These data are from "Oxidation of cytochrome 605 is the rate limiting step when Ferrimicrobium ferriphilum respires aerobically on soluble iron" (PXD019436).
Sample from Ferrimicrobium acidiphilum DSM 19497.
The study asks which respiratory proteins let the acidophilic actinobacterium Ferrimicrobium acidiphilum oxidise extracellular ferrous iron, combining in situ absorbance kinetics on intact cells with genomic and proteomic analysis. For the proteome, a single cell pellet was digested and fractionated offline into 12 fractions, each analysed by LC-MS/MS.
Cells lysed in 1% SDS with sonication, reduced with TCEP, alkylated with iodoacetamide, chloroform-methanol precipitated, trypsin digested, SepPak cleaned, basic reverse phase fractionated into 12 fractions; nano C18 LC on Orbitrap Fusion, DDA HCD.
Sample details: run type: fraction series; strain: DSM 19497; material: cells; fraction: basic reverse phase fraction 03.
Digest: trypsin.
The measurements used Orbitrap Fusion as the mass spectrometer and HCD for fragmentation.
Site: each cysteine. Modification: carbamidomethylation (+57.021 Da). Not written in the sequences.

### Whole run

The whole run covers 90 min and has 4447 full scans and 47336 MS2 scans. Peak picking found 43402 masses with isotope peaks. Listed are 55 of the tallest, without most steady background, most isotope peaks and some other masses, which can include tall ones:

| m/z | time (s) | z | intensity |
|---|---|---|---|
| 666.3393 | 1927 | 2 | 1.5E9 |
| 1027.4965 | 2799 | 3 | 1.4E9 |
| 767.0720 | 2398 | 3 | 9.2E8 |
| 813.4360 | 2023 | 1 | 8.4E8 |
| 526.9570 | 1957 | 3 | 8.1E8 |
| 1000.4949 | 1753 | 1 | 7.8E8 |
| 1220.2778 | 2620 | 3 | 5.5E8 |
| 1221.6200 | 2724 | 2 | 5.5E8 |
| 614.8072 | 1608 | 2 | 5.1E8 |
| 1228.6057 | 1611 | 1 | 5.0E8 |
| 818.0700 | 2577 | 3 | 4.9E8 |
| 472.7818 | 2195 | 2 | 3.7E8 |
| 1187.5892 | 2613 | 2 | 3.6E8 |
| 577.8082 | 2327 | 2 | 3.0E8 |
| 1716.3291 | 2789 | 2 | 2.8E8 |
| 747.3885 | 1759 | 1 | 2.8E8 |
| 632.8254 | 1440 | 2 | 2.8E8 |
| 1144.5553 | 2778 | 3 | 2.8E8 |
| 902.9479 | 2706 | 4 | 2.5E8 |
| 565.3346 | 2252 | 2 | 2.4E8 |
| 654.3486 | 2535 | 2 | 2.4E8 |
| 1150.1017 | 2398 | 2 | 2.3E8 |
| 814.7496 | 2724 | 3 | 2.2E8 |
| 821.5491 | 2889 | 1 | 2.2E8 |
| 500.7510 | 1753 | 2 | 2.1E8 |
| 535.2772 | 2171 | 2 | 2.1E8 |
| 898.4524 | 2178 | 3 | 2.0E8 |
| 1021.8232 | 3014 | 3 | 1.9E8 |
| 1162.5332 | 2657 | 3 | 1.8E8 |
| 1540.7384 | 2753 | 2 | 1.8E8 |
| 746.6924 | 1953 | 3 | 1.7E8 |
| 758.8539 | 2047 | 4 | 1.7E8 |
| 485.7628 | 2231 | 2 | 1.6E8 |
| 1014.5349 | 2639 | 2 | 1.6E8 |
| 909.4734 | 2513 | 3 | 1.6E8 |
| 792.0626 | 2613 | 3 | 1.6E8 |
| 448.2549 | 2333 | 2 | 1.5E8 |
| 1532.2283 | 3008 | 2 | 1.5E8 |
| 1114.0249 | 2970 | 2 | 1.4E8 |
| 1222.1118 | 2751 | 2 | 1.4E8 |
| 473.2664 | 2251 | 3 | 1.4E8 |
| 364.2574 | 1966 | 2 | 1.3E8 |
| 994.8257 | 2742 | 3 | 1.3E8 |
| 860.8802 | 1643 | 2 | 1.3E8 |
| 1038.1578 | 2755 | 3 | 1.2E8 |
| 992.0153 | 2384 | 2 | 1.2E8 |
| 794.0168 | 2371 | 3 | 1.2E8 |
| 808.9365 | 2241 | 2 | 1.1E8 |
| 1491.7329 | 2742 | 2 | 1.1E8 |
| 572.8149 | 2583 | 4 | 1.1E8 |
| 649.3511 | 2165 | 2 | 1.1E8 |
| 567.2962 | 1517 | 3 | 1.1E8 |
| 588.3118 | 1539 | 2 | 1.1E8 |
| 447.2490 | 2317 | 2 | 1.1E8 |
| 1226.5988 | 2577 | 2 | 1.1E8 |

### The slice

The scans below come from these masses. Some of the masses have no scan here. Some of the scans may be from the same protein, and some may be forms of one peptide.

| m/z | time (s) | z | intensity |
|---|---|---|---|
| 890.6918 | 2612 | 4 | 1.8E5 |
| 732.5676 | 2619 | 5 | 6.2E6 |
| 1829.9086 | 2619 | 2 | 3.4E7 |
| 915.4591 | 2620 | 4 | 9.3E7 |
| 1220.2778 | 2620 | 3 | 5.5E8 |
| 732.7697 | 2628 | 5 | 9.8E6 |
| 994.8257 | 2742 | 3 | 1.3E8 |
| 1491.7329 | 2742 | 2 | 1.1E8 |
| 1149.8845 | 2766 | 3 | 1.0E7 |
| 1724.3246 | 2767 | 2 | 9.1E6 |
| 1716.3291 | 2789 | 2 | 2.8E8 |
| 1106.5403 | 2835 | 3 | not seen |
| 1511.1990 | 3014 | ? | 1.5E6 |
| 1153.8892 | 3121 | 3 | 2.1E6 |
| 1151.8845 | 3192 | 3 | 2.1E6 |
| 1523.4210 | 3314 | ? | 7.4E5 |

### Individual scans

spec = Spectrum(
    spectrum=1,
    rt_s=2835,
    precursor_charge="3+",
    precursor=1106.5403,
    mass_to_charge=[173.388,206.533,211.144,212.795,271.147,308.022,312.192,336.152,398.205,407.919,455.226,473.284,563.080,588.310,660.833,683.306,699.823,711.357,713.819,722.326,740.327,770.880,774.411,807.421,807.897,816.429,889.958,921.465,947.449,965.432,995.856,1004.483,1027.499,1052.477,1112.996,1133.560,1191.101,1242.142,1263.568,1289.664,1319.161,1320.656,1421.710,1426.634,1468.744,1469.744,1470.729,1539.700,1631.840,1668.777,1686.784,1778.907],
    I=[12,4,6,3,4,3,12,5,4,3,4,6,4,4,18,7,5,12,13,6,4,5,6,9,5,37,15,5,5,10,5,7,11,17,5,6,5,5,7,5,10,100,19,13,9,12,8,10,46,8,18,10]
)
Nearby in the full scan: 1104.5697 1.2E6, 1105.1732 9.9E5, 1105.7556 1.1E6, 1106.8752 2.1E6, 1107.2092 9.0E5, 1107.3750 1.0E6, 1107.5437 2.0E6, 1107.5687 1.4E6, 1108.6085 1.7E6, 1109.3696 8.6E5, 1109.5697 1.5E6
Labelled peaks: {"473.284": "y4", "588.310": "y5", "774.411": "y7", "1320.656": "y12", "660.833": "y12^2", "1421.710": "y13", "711.357": "y13^2", "1631.840": "y15", "816.429": "y15^2", "1778.907": "y16", "889.958": "y16^2", "1289.664": "y24^2", "336.152": "b3", "683.306": "b6", "740.327": "b7", "965.432": "b10", "1052.477": "b11", "1263.568": "b13", "1426.634": "b14", "1539.700": "b15", "1686.784": "b16", "807.421": "y15-H2O^2", "1668.777": "b16-H2O", "211.144": "PL internal", "312.192": "PLT internal"}
Putative IDs:
  TAYFAEGPGASPNYIFPLTPSTNFSVDNLAR | 99%
Source protein: Periplasmic oligopeptide-binding protein (oppA, A0A0D8FXN5)

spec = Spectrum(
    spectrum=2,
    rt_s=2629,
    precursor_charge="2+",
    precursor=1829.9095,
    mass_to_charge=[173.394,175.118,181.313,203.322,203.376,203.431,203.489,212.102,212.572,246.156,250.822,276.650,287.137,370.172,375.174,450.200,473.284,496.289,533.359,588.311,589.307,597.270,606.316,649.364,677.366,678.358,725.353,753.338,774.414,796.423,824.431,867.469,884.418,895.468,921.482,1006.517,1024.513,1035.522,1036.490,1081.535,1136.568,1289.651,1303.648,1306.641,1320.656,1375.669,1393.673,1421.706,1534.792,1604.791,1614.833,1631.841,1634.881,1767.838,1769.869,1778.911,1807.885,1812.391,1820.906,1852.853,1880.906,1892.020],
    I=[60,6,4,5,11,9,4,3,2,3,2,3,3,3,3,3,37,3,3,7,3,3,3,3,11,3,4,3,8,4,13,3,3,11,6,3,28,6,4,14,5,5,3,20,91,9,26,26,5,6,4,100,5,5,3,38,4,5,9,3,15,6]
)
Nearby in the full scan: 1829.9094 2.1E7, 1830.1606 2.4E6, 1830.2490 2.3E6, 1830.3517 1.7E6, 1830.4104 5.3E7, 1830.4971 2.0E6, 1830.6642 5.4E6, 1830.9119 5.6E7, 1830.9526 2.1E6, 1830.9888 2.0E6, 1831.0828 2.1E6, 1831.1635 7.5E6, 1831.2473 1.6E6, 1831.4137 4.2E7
Against scan 1, this peptide measures about 341.21 Da heavier. Shared peaks include scan 1's y4, y5, y7, y12, y13, y15, y16 and y24^2. Moved by the same mass: scan 1's b3 to 677.366 (b7 here), b6 to 1024.513 (b10 here), b7 to 1081.535 (b11 here), b10 to 1306.641 (b14 here), b11 to 1393.673 (b15 here).
Labelled peaks: {"175.118": "y1", "246.156": "y2", "473.284": "y4", "588.311": "y5", "774.414": "y7", "921.482": "y8", "1035.522": "y9", "1136.568": "y10", "1320.656": "y12", "1421.706": "y13", "1534.792": "y14", "1631.841": "y15", "1778.911": "y16", "1289.651": "y24^2", "677.366": "b7", "824.431": "b8", "895.468": "b9", "1024.513": "b10", "1081.535": "b11", "1306.641": "b14", "1393.673": "b15", "1604.791": "b17", "1767.838": "b18", "884.418": "b18^2", "1880.906": "b19", "1614.833": "y15-NH3", "496.289": "b6-H2O", "1375.669": "b15-H2O", "649.364": "a7", "867.469": "a9", "1820.906": "prec-H2O^2", "212.102": "PN internal", "287.137": "GGTA internal", "370.172": "ASPN internal", "450.200": "STNF internal"}
Putative IDs:
  VKGGTAYFAEGPGASPNYIFPLTPSTNFSVDNLAR | 99%
Source protein: Periplasmic oligopeptide-binding protein (oppA, A0A0D8FXN5)

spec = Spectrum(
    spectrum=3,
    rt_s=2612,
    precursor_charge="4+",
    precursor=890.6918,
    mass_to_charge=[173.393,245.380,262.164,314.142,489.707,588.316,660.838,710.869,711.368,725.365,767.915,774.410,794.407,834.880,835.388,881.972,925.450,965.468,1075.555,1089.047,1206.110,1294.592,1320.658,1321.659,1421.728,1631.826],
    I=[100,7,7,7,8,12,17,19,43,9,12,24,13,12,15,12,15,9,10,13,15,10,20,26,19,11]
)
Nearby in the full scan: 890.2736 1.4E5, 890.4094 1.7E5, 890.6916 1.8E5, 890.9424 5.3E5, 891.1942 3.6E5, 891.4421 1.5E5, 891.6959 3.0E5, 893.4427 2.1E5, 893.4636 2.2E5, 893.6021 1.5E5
Against scan 2, this peptide measures about 99.07 Da lighter. Shared peaks include scan 2's y5, y7, y12, y13 and y15. Moved by the same mass, divided by the ion's charge: that scan's b8 to 725.365 (b7 here), b10 to 925.450 (b9 here), b15 to 1294.592 (b14 here), b18^2 to 834.880 (b17^2 here).
Labelled peaks: {"588.316": "y5", "774.410": "y7", "1320.658": "y12", "660.838": "y12^2", "1421.728": "y13", "711.368": "y13^2", "1631.826": "y15", "725.365": "b7", "925.450": "b9", "1294.592": "b14", "834.880": "b17^2", "835.388": "b17^2+i", "1321.659": "y12+i"}
Putative IDs:
  KGGTAYFAEGPGASPNYIFPLTPSTNFSVDNLAR | 90%
Source protein: Periplasmic oligopeptide-binding protein (oppA, A0A0D8FXN5)

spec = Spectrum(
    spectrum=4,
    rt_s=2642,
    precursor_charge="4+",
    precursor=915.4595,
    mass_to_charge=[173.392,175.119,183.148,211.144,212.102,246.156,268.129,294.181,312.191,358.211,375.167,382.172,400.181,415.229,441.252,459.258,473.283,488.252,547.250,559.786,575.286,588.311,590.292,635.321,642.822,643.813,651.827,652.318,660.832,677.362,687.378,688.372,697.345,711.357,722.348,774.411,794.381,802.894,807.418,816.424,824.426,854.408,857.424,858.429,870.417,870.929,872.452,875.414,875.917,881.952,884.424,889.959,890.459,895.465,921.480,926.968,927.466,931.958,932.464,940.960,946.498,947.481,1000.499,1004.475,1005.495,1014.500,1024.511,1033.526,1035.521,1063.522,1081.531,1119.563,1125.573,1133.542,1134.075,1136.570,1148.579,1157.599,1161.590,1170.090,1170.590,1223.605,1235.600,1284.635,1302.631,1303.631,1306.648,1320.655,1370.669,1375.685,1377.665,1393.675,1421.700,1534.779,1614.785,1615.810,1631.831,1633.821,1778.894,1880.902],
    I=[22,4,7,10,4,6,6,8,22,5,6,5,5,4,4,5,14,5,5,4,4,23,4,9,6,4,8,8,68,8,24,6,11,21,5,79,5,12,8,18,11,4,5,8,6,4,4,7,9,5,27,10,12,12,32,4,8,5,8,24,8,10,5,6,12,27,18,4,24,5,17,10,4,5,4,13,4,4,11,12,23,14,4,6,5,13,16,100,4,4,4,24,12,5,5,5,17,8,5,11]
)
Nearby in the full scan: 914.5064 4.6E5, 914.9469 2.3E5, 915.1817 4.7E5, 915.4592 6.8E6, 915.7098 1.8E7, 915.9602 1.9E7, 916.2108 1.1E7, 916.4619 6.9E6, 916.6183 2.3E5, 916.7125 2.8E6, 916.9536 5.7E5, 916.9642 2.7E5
Same neutral mass as scan 2, at another charge and at about the same time. The peaks in common include scan 2's y8, y9, y10, y12, y13, y14, y15 and y16.
Labelled peaks: {"175.119": "y1", "246.156": "y2", "473.283": "y4", "588.311": "y5", "687.378": "y6", "774.411": "y7", "921.480": "y8", "1035.521": "y9", "1136.570": "y10", "1223.605": "y11", "1320.655": "y12", "660.832": "y12^2", "1421.700": "y13", "711.357": "y13^2", "1534.779": "y14", "1631.831": "y15", "816.424": "y15^2", "1778.894": "y16", "889.959": "y16^2", "946.498": "y17^2", "677.362": "b7", "824.426": "b8", "895.465": "b9", "1024.511": "b10", "1081.531": "b11", "1235.600": "b13", "1306.648": "b14", "1393.675": "b15", "697.345": "b15^2", "802.894": "b17^2", "884.424": "b18^2", "1880.902": "b19", "940.960": "b19^2", "1014.500": "b20^2", "1119.563": "b22^2", "1170.090": "b23^2", "559.786": "y10-H2O^2", "1302.631": "y12-H2O", "1303.631": "y12-NH3", "651.827": "y12-H2O^2", "652.318": "y12-NH3^2", "211.144": "b2-NH3", "1063.522": "b11-H2O", "794.381": "b17-NH3^2", "875.414": "b18-H2O^2", "875.917": "b18-NH3^2", "931.958": "b19-H2O^2", "1005.495": "b20-H2O^2", "1161.590": "b23-NH3^2", "212.102": "PN internal", "294.181": "PLT-H2O internal", "312.191": "PLT internal", "358.211": "IFP internal", "375.167": "PNY internal", "400.181": "PSTN internal", "459.258": "FPLT internal", "488.252": "PNYI internal", "547.250": "PSTNF internal", "635.321": "PNYIF internal", "890.459": "y16^2+i", "932.464": "b19-H2O^2+i", "1170.590": "b23^2+i"}
Putative IDs:
  VKGGTAYFAEGPGASPNYIFPLTPSTNFSVDNLAR | 99%
Source protein: Periplasmic oligopeptide-binding protein (oppA, A0A0D8FXN5)

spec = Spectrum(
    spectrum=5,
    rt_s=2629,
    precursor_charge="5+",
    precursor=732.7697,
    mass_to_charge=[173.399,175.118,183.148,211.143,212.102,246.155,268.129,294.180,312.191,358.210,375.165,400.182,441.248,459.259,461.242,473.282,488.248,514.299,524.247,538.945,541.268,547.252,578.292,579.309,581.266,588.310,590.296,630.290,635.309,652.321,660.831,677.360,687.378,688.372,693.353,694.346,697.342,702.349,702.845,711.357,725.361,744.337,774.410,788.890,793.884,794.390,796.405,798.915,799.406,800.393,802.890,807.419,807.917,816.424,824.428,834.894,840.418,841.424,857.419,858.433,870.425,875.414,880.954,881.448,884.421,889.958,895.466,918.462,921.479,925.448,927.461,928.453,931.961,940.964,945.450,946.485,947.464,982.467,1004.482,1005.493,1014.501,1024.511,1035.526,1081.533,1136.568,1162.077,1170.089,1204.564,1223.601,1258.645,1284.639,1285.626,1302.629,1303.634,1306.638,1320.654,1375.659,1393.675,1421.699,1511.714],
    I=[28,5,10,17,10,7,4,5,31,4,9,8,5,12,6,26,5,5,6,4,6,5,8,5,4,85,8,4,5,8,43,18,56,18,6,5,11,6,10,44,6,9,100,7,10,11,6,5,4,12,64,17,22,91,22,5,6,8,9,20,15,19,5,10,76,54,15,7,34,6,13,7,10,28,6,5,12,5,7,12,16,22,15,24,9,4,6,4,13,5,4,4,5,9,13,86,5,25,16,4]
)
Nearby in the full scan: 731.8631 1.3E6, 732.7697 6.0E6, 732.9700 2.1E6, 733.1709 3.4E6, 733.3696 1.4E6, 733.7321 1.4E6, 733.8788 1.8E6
Labelled peaks: {"175.118": "y1", "246.155": "y2", "473.282": "y4", "588.310": "y5", "687.378": "y6", "774.410": "y7", "921.479": "y8", "461.242": "y8^2", "1035.526": "y9", "1136.568": "y10", "1223.601": "y11", "1320.654": "y12", "660.831": "y12^2", "1421.699": "y13", "711.357": "y13^2", "816.424": "y15^2", "889.958": "y16^2", "514.299": "b6", "677.360": "b7", "824.428": "b8", "895.466": "b9", "1024.511": "b10", "1081.533": "b11", "541.268": "b11^2", "1306.638": "b14", "1393.675": "b15", "697.342": "b15^2", "802.890": "b17^2", "884.421": "b18^2", "940.964": "b19^2", "1014.501": "b20^2", "1170.089": "b23^2", "1303.634": "y12-NH3", "652.321": "y12-NH3^2", "702.349": "y13-H2O^2", "702.845": "y13-NH3^2", "807.917": "y15-NH3^2", "880.954": "y16-H2O^2", "881.448": "y16-NH3^2", "211.143": "b2-NH3", "1375.659": "b15-H2O", "793.884": "b17-H2O^2", "875.414": "b18-H2O^2", "931.961": "b19-H2O^2", "1005.493": "b20-H2O^2", "212.102": "PN internal", "294.180": "PLT-H2O internal", "312.191": "PLT internal", "358.210": "IFP internal", "375.165": "PNY internal", "400.182": "PSTN internal", "459.259": "FPLT internal", "488.248": "PNYI internal", "524.247": "PGASPN internal", "547.252": "PSTNF internal", "794.390": "b17-H2O^2+i"}
Putative IDs:
  VKGGTAYFAEGPGASPNYIFPLTPSTNFSVDNLAR with an M+1 precursor | 99%
Source protein: Periplasmic oligopeptide-binding protein (oppA, A0A0D8FXN5)

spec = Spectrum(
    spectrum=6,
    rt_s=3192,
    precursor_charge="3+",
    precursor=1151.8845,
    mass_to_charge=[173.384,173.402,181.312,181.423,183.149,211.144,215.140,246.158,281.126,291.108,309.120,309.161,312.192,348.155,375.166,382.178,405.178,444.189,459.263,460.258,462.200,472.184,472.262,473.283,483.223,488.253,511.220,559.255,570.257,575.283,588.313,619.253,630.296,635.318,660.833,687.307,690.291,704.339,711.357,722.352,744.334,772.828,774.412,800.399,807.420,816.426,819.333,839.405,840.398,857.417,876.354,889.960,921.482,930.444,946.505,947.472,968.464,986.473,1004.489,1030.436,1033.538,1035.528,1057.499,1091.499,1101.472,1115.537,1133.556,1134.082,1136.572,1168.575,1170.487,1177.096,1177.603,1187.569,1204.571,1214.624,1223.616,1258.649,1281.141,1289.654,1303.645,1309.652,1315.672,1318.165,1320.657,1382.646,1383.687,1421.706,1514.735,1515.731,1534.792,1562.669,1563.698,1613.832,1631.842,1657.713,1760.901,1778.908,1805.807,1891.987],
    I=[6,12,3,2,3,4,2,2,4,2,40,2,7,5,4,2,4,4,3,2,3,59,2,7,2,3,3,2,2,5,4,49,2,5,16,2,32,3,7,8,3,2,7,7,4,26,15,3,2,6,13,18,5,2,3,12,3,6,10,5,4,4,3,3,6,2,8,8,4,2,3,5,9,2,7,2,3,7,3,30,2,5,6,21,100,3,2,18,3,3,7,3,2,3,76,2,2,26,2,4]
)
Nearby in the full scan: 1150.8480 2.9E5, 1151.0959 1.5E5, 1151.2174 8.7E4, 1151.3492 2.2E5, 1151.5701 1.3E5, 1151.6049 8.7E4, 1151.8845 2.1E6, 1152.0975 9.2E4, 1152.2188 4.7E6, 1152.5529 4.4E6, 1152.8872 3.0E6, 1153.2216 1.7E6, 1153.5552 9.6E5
Labelled peaks: no ion series assigned
Putative IDs: no peptide assigned

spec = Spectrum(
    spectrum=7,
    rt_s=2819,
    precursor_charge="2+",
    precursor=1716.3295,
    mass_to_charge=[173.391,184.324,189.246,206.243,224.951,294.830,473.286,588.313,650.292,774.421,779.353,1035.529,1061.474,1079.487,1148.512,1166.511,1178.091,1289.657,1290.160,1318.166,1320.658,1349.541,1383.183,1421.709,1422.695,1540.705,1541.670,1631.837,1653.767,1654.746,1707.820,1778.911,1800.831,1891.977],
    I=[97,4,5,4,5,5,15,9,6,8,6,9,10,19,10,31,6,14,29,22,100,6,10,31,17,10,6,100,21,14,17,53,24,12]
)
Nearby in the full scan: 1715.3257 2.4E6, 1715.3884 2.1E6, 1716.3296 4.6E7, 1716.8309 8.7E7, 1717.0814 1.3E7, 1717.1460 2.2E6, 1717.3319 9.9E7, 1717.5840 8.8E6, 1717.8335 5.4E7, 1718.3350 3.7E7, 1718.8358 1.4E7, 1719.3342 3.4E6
Compared with scan 1, this peptide measures about 114.05 Da heavier. Shared peaks include that scan's y4, y5, y7, y12, y13, y15, y16 and y24^2. Moved by the same mass: scan 1's b10 to 1079.487 (b12 here), b11 to 1166.511 (b13 here), b15 to 1653.767 (b17 here), b16 to 1800.831 (b18 here).
Labelled peaks: {"473.286": "y4", "588.313": "y5", "774.421": "y7", "1035.529": "y9", "1320.658": "y12", "1421.709": "y13", "1631.837": "y15", "1778.911": "y16", "1891.977": "y17", "1289.657": "y24^2", "1318.166": "y25^2", "1079.487": "b12", "1166.511": "b13", "1653.767": "b17", "1800.831": "b18", "650.292": "b7-H2O", "1061.474": "b12-H2O", "1148.512": "b13-H2O", "1707.820": "prec-NH3^2", "1290.160": "y24^2+i"}
Putative IDs:
  GGTAYFAEGPGASPNYIFPLTPSTNFSVDNLAR | 90%
Source protein: Periplasmic oligopeptide-binding protein (oppA, A0A0D8FXN5)

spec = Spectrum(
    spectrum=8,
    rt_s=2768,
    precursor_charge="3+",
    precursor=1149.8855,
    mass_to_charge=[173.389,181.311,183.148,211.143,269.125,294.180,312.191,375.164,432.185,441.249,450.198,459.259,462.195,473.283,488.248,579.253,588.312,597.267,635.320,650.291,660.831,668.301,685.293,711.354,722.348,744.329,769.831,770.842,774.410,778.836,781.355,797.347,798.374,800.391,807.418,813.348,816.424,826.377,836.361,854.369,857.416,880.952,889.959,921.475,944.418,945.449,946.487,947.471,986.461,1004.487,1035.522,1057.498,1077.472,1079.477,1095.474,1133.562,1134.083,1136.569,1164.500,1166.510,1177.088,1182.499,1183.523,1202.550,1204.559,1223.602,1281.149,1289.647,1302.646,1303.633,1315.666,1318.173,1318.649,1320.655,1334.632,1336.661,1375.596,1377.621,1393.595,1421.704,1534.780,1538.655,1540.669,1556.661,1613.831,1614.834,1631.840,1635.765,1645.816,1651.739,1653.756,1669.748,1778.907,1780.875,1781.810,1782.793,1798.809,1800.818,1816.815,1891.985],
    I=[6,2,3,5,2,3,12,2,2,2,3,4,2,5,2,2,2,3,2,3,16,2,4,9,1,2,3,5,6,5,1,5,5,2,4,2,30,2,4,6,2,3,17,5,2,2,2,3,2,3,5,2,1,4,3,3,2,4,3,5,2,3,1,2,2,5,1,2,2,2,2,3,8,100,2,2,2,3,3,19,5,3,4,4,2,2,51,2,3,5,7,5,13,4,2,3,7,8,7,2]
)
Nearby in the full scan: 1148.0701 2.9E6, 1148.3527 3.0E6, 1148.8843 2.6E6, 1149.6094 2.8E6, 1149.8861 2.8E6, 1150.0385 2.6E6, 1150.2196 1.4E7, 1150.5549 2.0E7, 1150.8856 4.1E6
Relative to scan 7, this peptide measures about 15.99 Da heavier. Shared peaks include scan 7's y5, y7, y9, y12, y13, y15, y16 and y17. Shifted by that mass: that scan's b12 to 1095.474, b13 to 1182.499, b17 to 1669.748, b18 to 1816.815.
Labelled peaks: {"473.283": "y4", "588.312": "y5", "774.410": "y7", "921.475": "y8", "1035.522": "y9", "1136.569": "y10", "1223.602": "y11", "1320.655": "y12", "660.831": "y12^2", "1421.704": "y13", "711.354": "y13^2", "1534.780": "y14", "1631.840": "y15", "816.424": "y15^2", "1778.907": "y16", "889.959": "y16^2", "1891.985": "y17", "1177.088": "y21^2", "450.198": "b5", "597.267": "b6", "668.301": "b7", "797.347": "b8", "854.369": "b9", "1095.474": "b12", "1182.499": "b13", "1393.595": "b15", "1556.661": "b16", "1669.748": "b17", "1816.815": "b18", "1302.646": "y12-H2O", "1303.633": "y12-NH3", "1613.831": "y15-H2O", "807.418": "y15-H2O^2", "880.952": "y16-H2O^2", "269.125": "b4-H2O", "432.185": "b5-H2O", "579.253": "b6-H2O", "650.291": "b7-H2O", "836.361": "b9-H2O", "1077.472": "b12-H2O", "1164.500": "b13-H2O", "1375.596": "b15-H2O", "1538.655": "b16-H2O", "1651.739": "b17-H2O", "1798.809": "b18-H2O", "826.377": "a9", "183.148": "PL-CO internal", "211.143": "PL internal", "294.180": "PLT-H2O internal", "312.191": "PLT internal", "375.164": "PNY internal", "459.259": "FPLT internal", "462.195": "SPNY internal", "488.248": "PNYI internal", "635.320": "PNYIF internal", "1614.834": "y15-H2O+i"}
Putative IDs:
  GGTAYFAEGP[Oxidation]GASPNYIFPLTPSTNFSVDNLAR | 70%
  none of these | 30%
Source protein: Periplasmic oligopeptide-binding protein (oppA, A0A0D8FXN5), if the peptide is right

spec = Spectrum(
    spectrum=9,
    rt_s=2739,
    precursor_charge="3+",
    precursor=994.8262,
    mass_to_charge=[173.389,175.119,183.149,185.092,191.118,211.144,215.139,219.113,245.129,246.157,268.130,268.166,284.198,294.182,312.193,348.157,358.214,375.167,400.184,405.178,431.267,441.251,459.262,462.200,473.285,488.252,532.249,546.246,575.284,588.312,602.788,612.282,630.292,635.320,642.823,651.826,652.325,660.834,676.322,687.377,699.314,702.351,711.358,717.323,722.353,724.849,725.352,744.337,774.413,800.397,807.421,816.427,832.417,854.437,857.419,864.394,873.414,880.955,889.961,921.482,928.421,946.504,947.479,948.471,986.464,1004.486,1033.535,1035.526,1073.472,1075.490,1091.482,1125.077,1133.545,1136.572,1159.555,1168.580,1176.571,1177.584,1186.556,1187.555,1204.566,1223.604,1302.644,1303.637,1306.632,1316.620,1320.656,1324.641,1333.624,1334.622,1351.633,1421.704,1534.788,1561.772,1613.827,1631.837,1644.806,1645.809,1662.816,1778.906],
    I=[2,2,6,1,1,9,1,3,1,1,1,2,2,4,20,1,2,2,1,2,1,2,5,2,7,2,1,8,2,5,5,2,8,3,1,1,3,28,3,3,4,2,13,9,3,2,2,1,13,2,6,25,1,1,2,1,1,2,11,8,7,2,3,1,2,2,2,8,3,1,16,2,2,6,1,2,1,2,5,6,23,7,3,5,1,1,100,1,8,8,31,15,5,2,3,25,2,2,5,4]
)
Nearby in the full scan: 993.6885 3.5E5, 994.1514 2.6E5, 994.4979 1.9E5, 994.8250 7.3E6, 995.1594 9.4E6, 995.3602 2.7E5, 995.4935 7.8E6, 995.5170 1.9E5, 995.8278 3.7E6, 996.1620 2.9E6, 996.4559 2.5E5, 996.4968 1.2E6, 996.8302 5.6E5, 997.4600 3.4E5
Compared with scan 1, the neutral mass is about 335.14 Da lighter. Recurring here: scan 1's y12, y12^2, y13, y13^2, y15, y15^2, y16 and y16^2. Moved by the same mass: scan 1's b6 to 348.157 (b3 here), b7 to 405.178 (b4 here), b10 to 630.292 (b7 here), b11 to 717.323 (b8 here), b13 to 928.421 (b10 here).
Labelled peaks: {"175.119": "y1", "246.157": "y2", "473.285": "y4", "588.312": "y5", "687.377": "y6", "774.413": "y7", "921.482": "y8", "1035.526": "y9", "1136.572": "y10", "1223.604": "y11", "1320.656": "y12", "660.834": "y12^2", "1421.704": "y13", "711.358": "y13^2", "1534.788": "y14", "1631.837": "y15", "816.427": "y15^2", "1778.906": "y16", "889.961": "y16^2", "946.504": "y17^2", "219.113": "b2", "348.157": "b3", "405.178": "b4", "630.292": "b7", "717.323": "b8", "928.421": "b10", "1091.482": "b11", "1204.566": "b12", "1351.633": "b13", "1561.772": "b15", "1662.816": "b16", "1302.644": "y12-H2O", "1303.637": "y12-NH3", "651.826": "y12-H2O^2", "652.325": "y12-NH3^2", "702.351": "y13-H2O^2", "1613.827": "y15-H2O", "807.421": "y15-H2O^2", "880.955": "y16-H2O^2", "1125.077": "y20-NH3^2", "1168.580": "y21-NH3^2", "612.282": "b7-H2O", "699.314": "b8-H2O", "1073.472": "b11-H2O", "1186.556": "b12-H2O", "1333.624": "b13-H2O", "1334.622": "b13-NH3", "1644.806": "b16-H2O", "1645.809": "b16-NH3", "191.118": "a2", "1176.571": "a12", "183.149": "PL-CO internal", "185.092": "SP internal", "211.144": "PL internal", "215.139": "LT internal", "245.129": "FP internal", "294.182": "PLT-H2O internal", "312.193": "PLT internal", "358.214": "IFP internal", "375.167": "PNY internal", "400.184": "PSTN internal", "459.262": "FPLT internal", "462.200": "SPNY internal", "488.252": "PNYI internal", "635.320": "PNYIF internal", "1177.584": "a12+i", "1187.555": "b12-H2O+i"}
Putative IDs:
  FAEGPGASPNYIFPLTPSTNFSVDNLAR | 99%
Source protein: Periplasmic oligopeptide-binding protein (oppA, A0A0D8FXN5)

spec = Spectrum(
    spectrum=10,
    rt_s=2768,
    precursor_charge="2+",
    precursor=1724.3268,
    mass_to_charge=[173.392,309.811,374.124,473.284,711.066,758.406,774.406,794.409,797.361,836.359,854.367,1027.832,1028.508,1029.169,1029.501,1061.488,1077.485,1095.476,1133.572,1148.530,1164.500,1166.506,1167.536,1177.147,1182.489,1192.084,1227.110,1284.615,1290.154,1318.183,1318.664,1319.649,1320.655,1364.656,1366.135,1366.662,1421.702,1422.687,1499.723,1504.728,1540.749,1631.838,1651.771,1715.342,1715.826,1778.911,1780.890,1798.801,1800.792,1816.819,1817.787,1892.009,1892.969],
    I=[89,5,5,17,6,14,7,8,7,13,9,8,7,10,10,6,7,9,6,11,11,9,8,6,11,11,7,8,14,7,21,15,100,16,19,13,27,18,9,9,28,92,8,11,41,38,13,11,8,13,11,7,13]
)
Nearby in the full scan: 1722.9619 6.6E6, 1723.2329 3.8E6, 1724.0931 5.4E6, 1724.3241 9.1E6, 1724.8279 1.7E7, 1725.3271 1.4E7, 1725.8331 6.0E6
Labelled peaks: {"473.284": "y4", "774.406": "y7", "1320.655": "y12", "1421.702": "y13", "1631.838": "y15", "1778.911": "y16", "1892.009": "y17", "1133.572": "y20^2", "1499.723": "y28^2", "854.367": "b9", "1095.476": "b12", "1816.819": "b18", "836.359": "b9-H2O", "1164.500": "b13-H2O", "1798.801": "b18-H2O", "1715.342": "prec-H2O^2", "1715.826": "prec-NH3^2"}
Putative IDs:
  GGTAYFAEGP[Oxidation]GASPNYIFPLTPSTNFSVDNLAR | 40%
  none of these | 60%
Source protein: Periplasmic oligopeptide-binding protein (oppA, A0A0D8FXN5), if the peptide is right

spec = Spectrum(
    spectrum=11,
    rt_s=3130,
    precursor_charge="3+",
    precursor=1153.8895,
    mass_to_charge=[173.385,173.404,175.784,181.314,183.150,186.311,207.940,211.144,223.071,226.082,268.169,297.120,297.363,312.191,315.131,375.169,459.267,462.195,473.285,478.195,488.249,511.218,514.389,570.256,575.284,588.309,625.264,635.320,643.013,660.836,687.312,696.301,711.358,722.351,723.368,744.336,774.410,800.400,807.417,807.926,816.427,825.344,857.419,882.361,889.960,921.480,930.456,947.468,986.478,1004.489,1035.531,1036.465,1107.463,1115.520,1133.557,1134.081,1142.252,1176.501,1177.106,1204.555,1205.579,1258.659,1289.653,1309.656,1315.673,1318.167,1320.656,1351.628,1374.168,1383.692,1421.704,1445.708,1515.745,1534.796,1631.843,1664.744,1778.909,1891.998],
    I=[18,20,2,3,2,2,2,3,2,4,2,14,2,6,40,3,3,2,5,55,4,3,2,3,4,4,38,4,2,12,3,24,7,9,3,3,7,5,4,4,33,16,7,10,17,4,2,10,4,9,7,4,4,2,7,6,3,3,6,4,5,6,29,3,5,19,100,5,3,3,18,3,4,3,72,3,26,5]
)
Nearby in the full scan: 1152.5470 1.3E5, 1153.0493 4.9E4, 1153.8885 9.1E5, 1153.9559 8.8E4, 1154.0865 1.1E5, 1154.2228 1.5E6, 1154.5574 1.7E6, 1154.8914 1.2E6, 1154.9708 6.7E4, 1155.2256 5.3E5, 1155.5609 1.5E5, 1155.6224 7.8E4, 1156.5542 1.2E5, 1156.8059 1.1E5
Relative to scan 7, the neutral mass is about 28.00 Da heavier. Recurring here: that scan's y9, y12, y13, y15, y16, y17, y24^2 and y25^2.
Labelled peaks: {"473.285": "y4", "588.309": "y5", "774.410": "y7", "921.480": "y8", "1035.531": "y9", "1320.656": "y12", "660.836": "y12^2", "1421.704": "y13", "711.358": "y13^2", "1534.796": "y14", "1631.843": "y15", "816.427": "y15^2", "1778.909": "y16", "889.960": "y16^2", "1891.998": "y17", "1177.106": "y21^2", "1289.653": "y24^2", "1318.167": "y25^2", "315.131": "b4", "478.195": "b5", "625.264": "b6", "696.301": "b7", "825.344": "b8", "882.361": "b9", "807.417": "y15-H2O^2", "1309.656": "y25-NH3^2", "1374.168": "y26-NH3^2", "226.082": "b3-H2O", "297.120": "b4-H2O", "1176.501": "b13-H2O", "1664.744": "b17-NH3", "183.150": "PL-CO internal", "211.144": "PL internal", "312.191": "PLT internal", "375.169": "PNY internal", "488.249": "PNYI internal", "511.218": "YFAE internal", "635.320": "PNYIF internal", "807.926": "y15-H2O^2+i"}
Putative IDs:
  [Formyl]-GGTAYFAEGPGASPNYIFPLTPSTNFSVDNLAR | 90%
Source protein: Periplasmic oligopeptide-binding protein (oppA, A0A0D8FXN5)

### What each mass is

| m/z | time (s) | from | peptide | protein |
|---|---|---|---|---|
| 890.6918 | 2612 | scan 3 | KGGTAYFAEGPGASPNYIFPLTPSTNFSVDNLAR | oppA |
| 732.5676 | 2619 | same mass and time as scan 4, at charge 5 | VKGGTAYFAEGPGASPNYIFPLTPSTNFSVDNLAR | oppA |
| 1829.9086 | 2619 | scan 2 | VKGGTAYFAEGPGASPNYIFPLTPSTNFSVDNLAR | oppA |
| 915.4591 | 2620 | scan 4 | VKGGTAYFAEGPGASPNYIFPLTPSTNFSVDNLAR | oppA |
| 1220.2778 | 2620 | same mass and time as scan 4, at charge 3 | VKGGTAYFAEGPGASPNYIFPLTPSTNFSVDNLAR | oppA |
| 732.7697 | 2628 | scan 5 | VKGGTAYFAEGPGASPNYIFPLTPSTNFSVDNLAR with an M+1 precursor | oppA |
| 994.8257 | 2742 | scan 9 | FAEGPGASPNYIFPLTPSTNFSVDNLAR | oppA |
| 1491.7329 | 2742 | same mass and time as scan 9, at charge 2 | FAEGPGASPNYIFPLTPSTNFSVDNLAR | oppA |
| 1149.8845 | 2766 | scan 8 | GGTAYFAEGP[Oxidation]GASPNYIFPLTPSTNFSVDNLAR (uncertain) | oppA, if the peptide is right |
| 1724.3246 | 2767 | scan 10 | GGTAYFAEGP[Oxidation]GASPNYIFPLTPSTNFSVDNLAR (only a guess) | oppA, if the peptide is right |
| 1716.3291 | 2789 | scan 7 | GGTAYFAEGPGASPNYIFPLTPSTNFSVDNLAR | oppA |
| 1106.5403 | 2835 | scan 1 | TAYFAEGPGASPNYIFPLTPSTNFSVDNLAR | oppA |
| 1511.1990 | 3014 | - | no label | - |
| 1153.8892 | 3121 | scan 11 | [Formyl]-GGTAYFAEGPGASPNYIFPLTPSTNFSVDNLAR | oppA |
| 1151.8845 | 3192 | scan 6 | no label | - |
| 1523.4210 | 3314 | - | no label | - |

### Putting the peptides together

- Scans 1, 2, 3, 4, 5, 7, 9 and 11: 5 peptides of Periplasmic oligopeptide-binding protein (oppA, A0A0D8FXN5). These scans cover residues 54-88 of its 626 residues. Scans 8 and 10 may belong here too.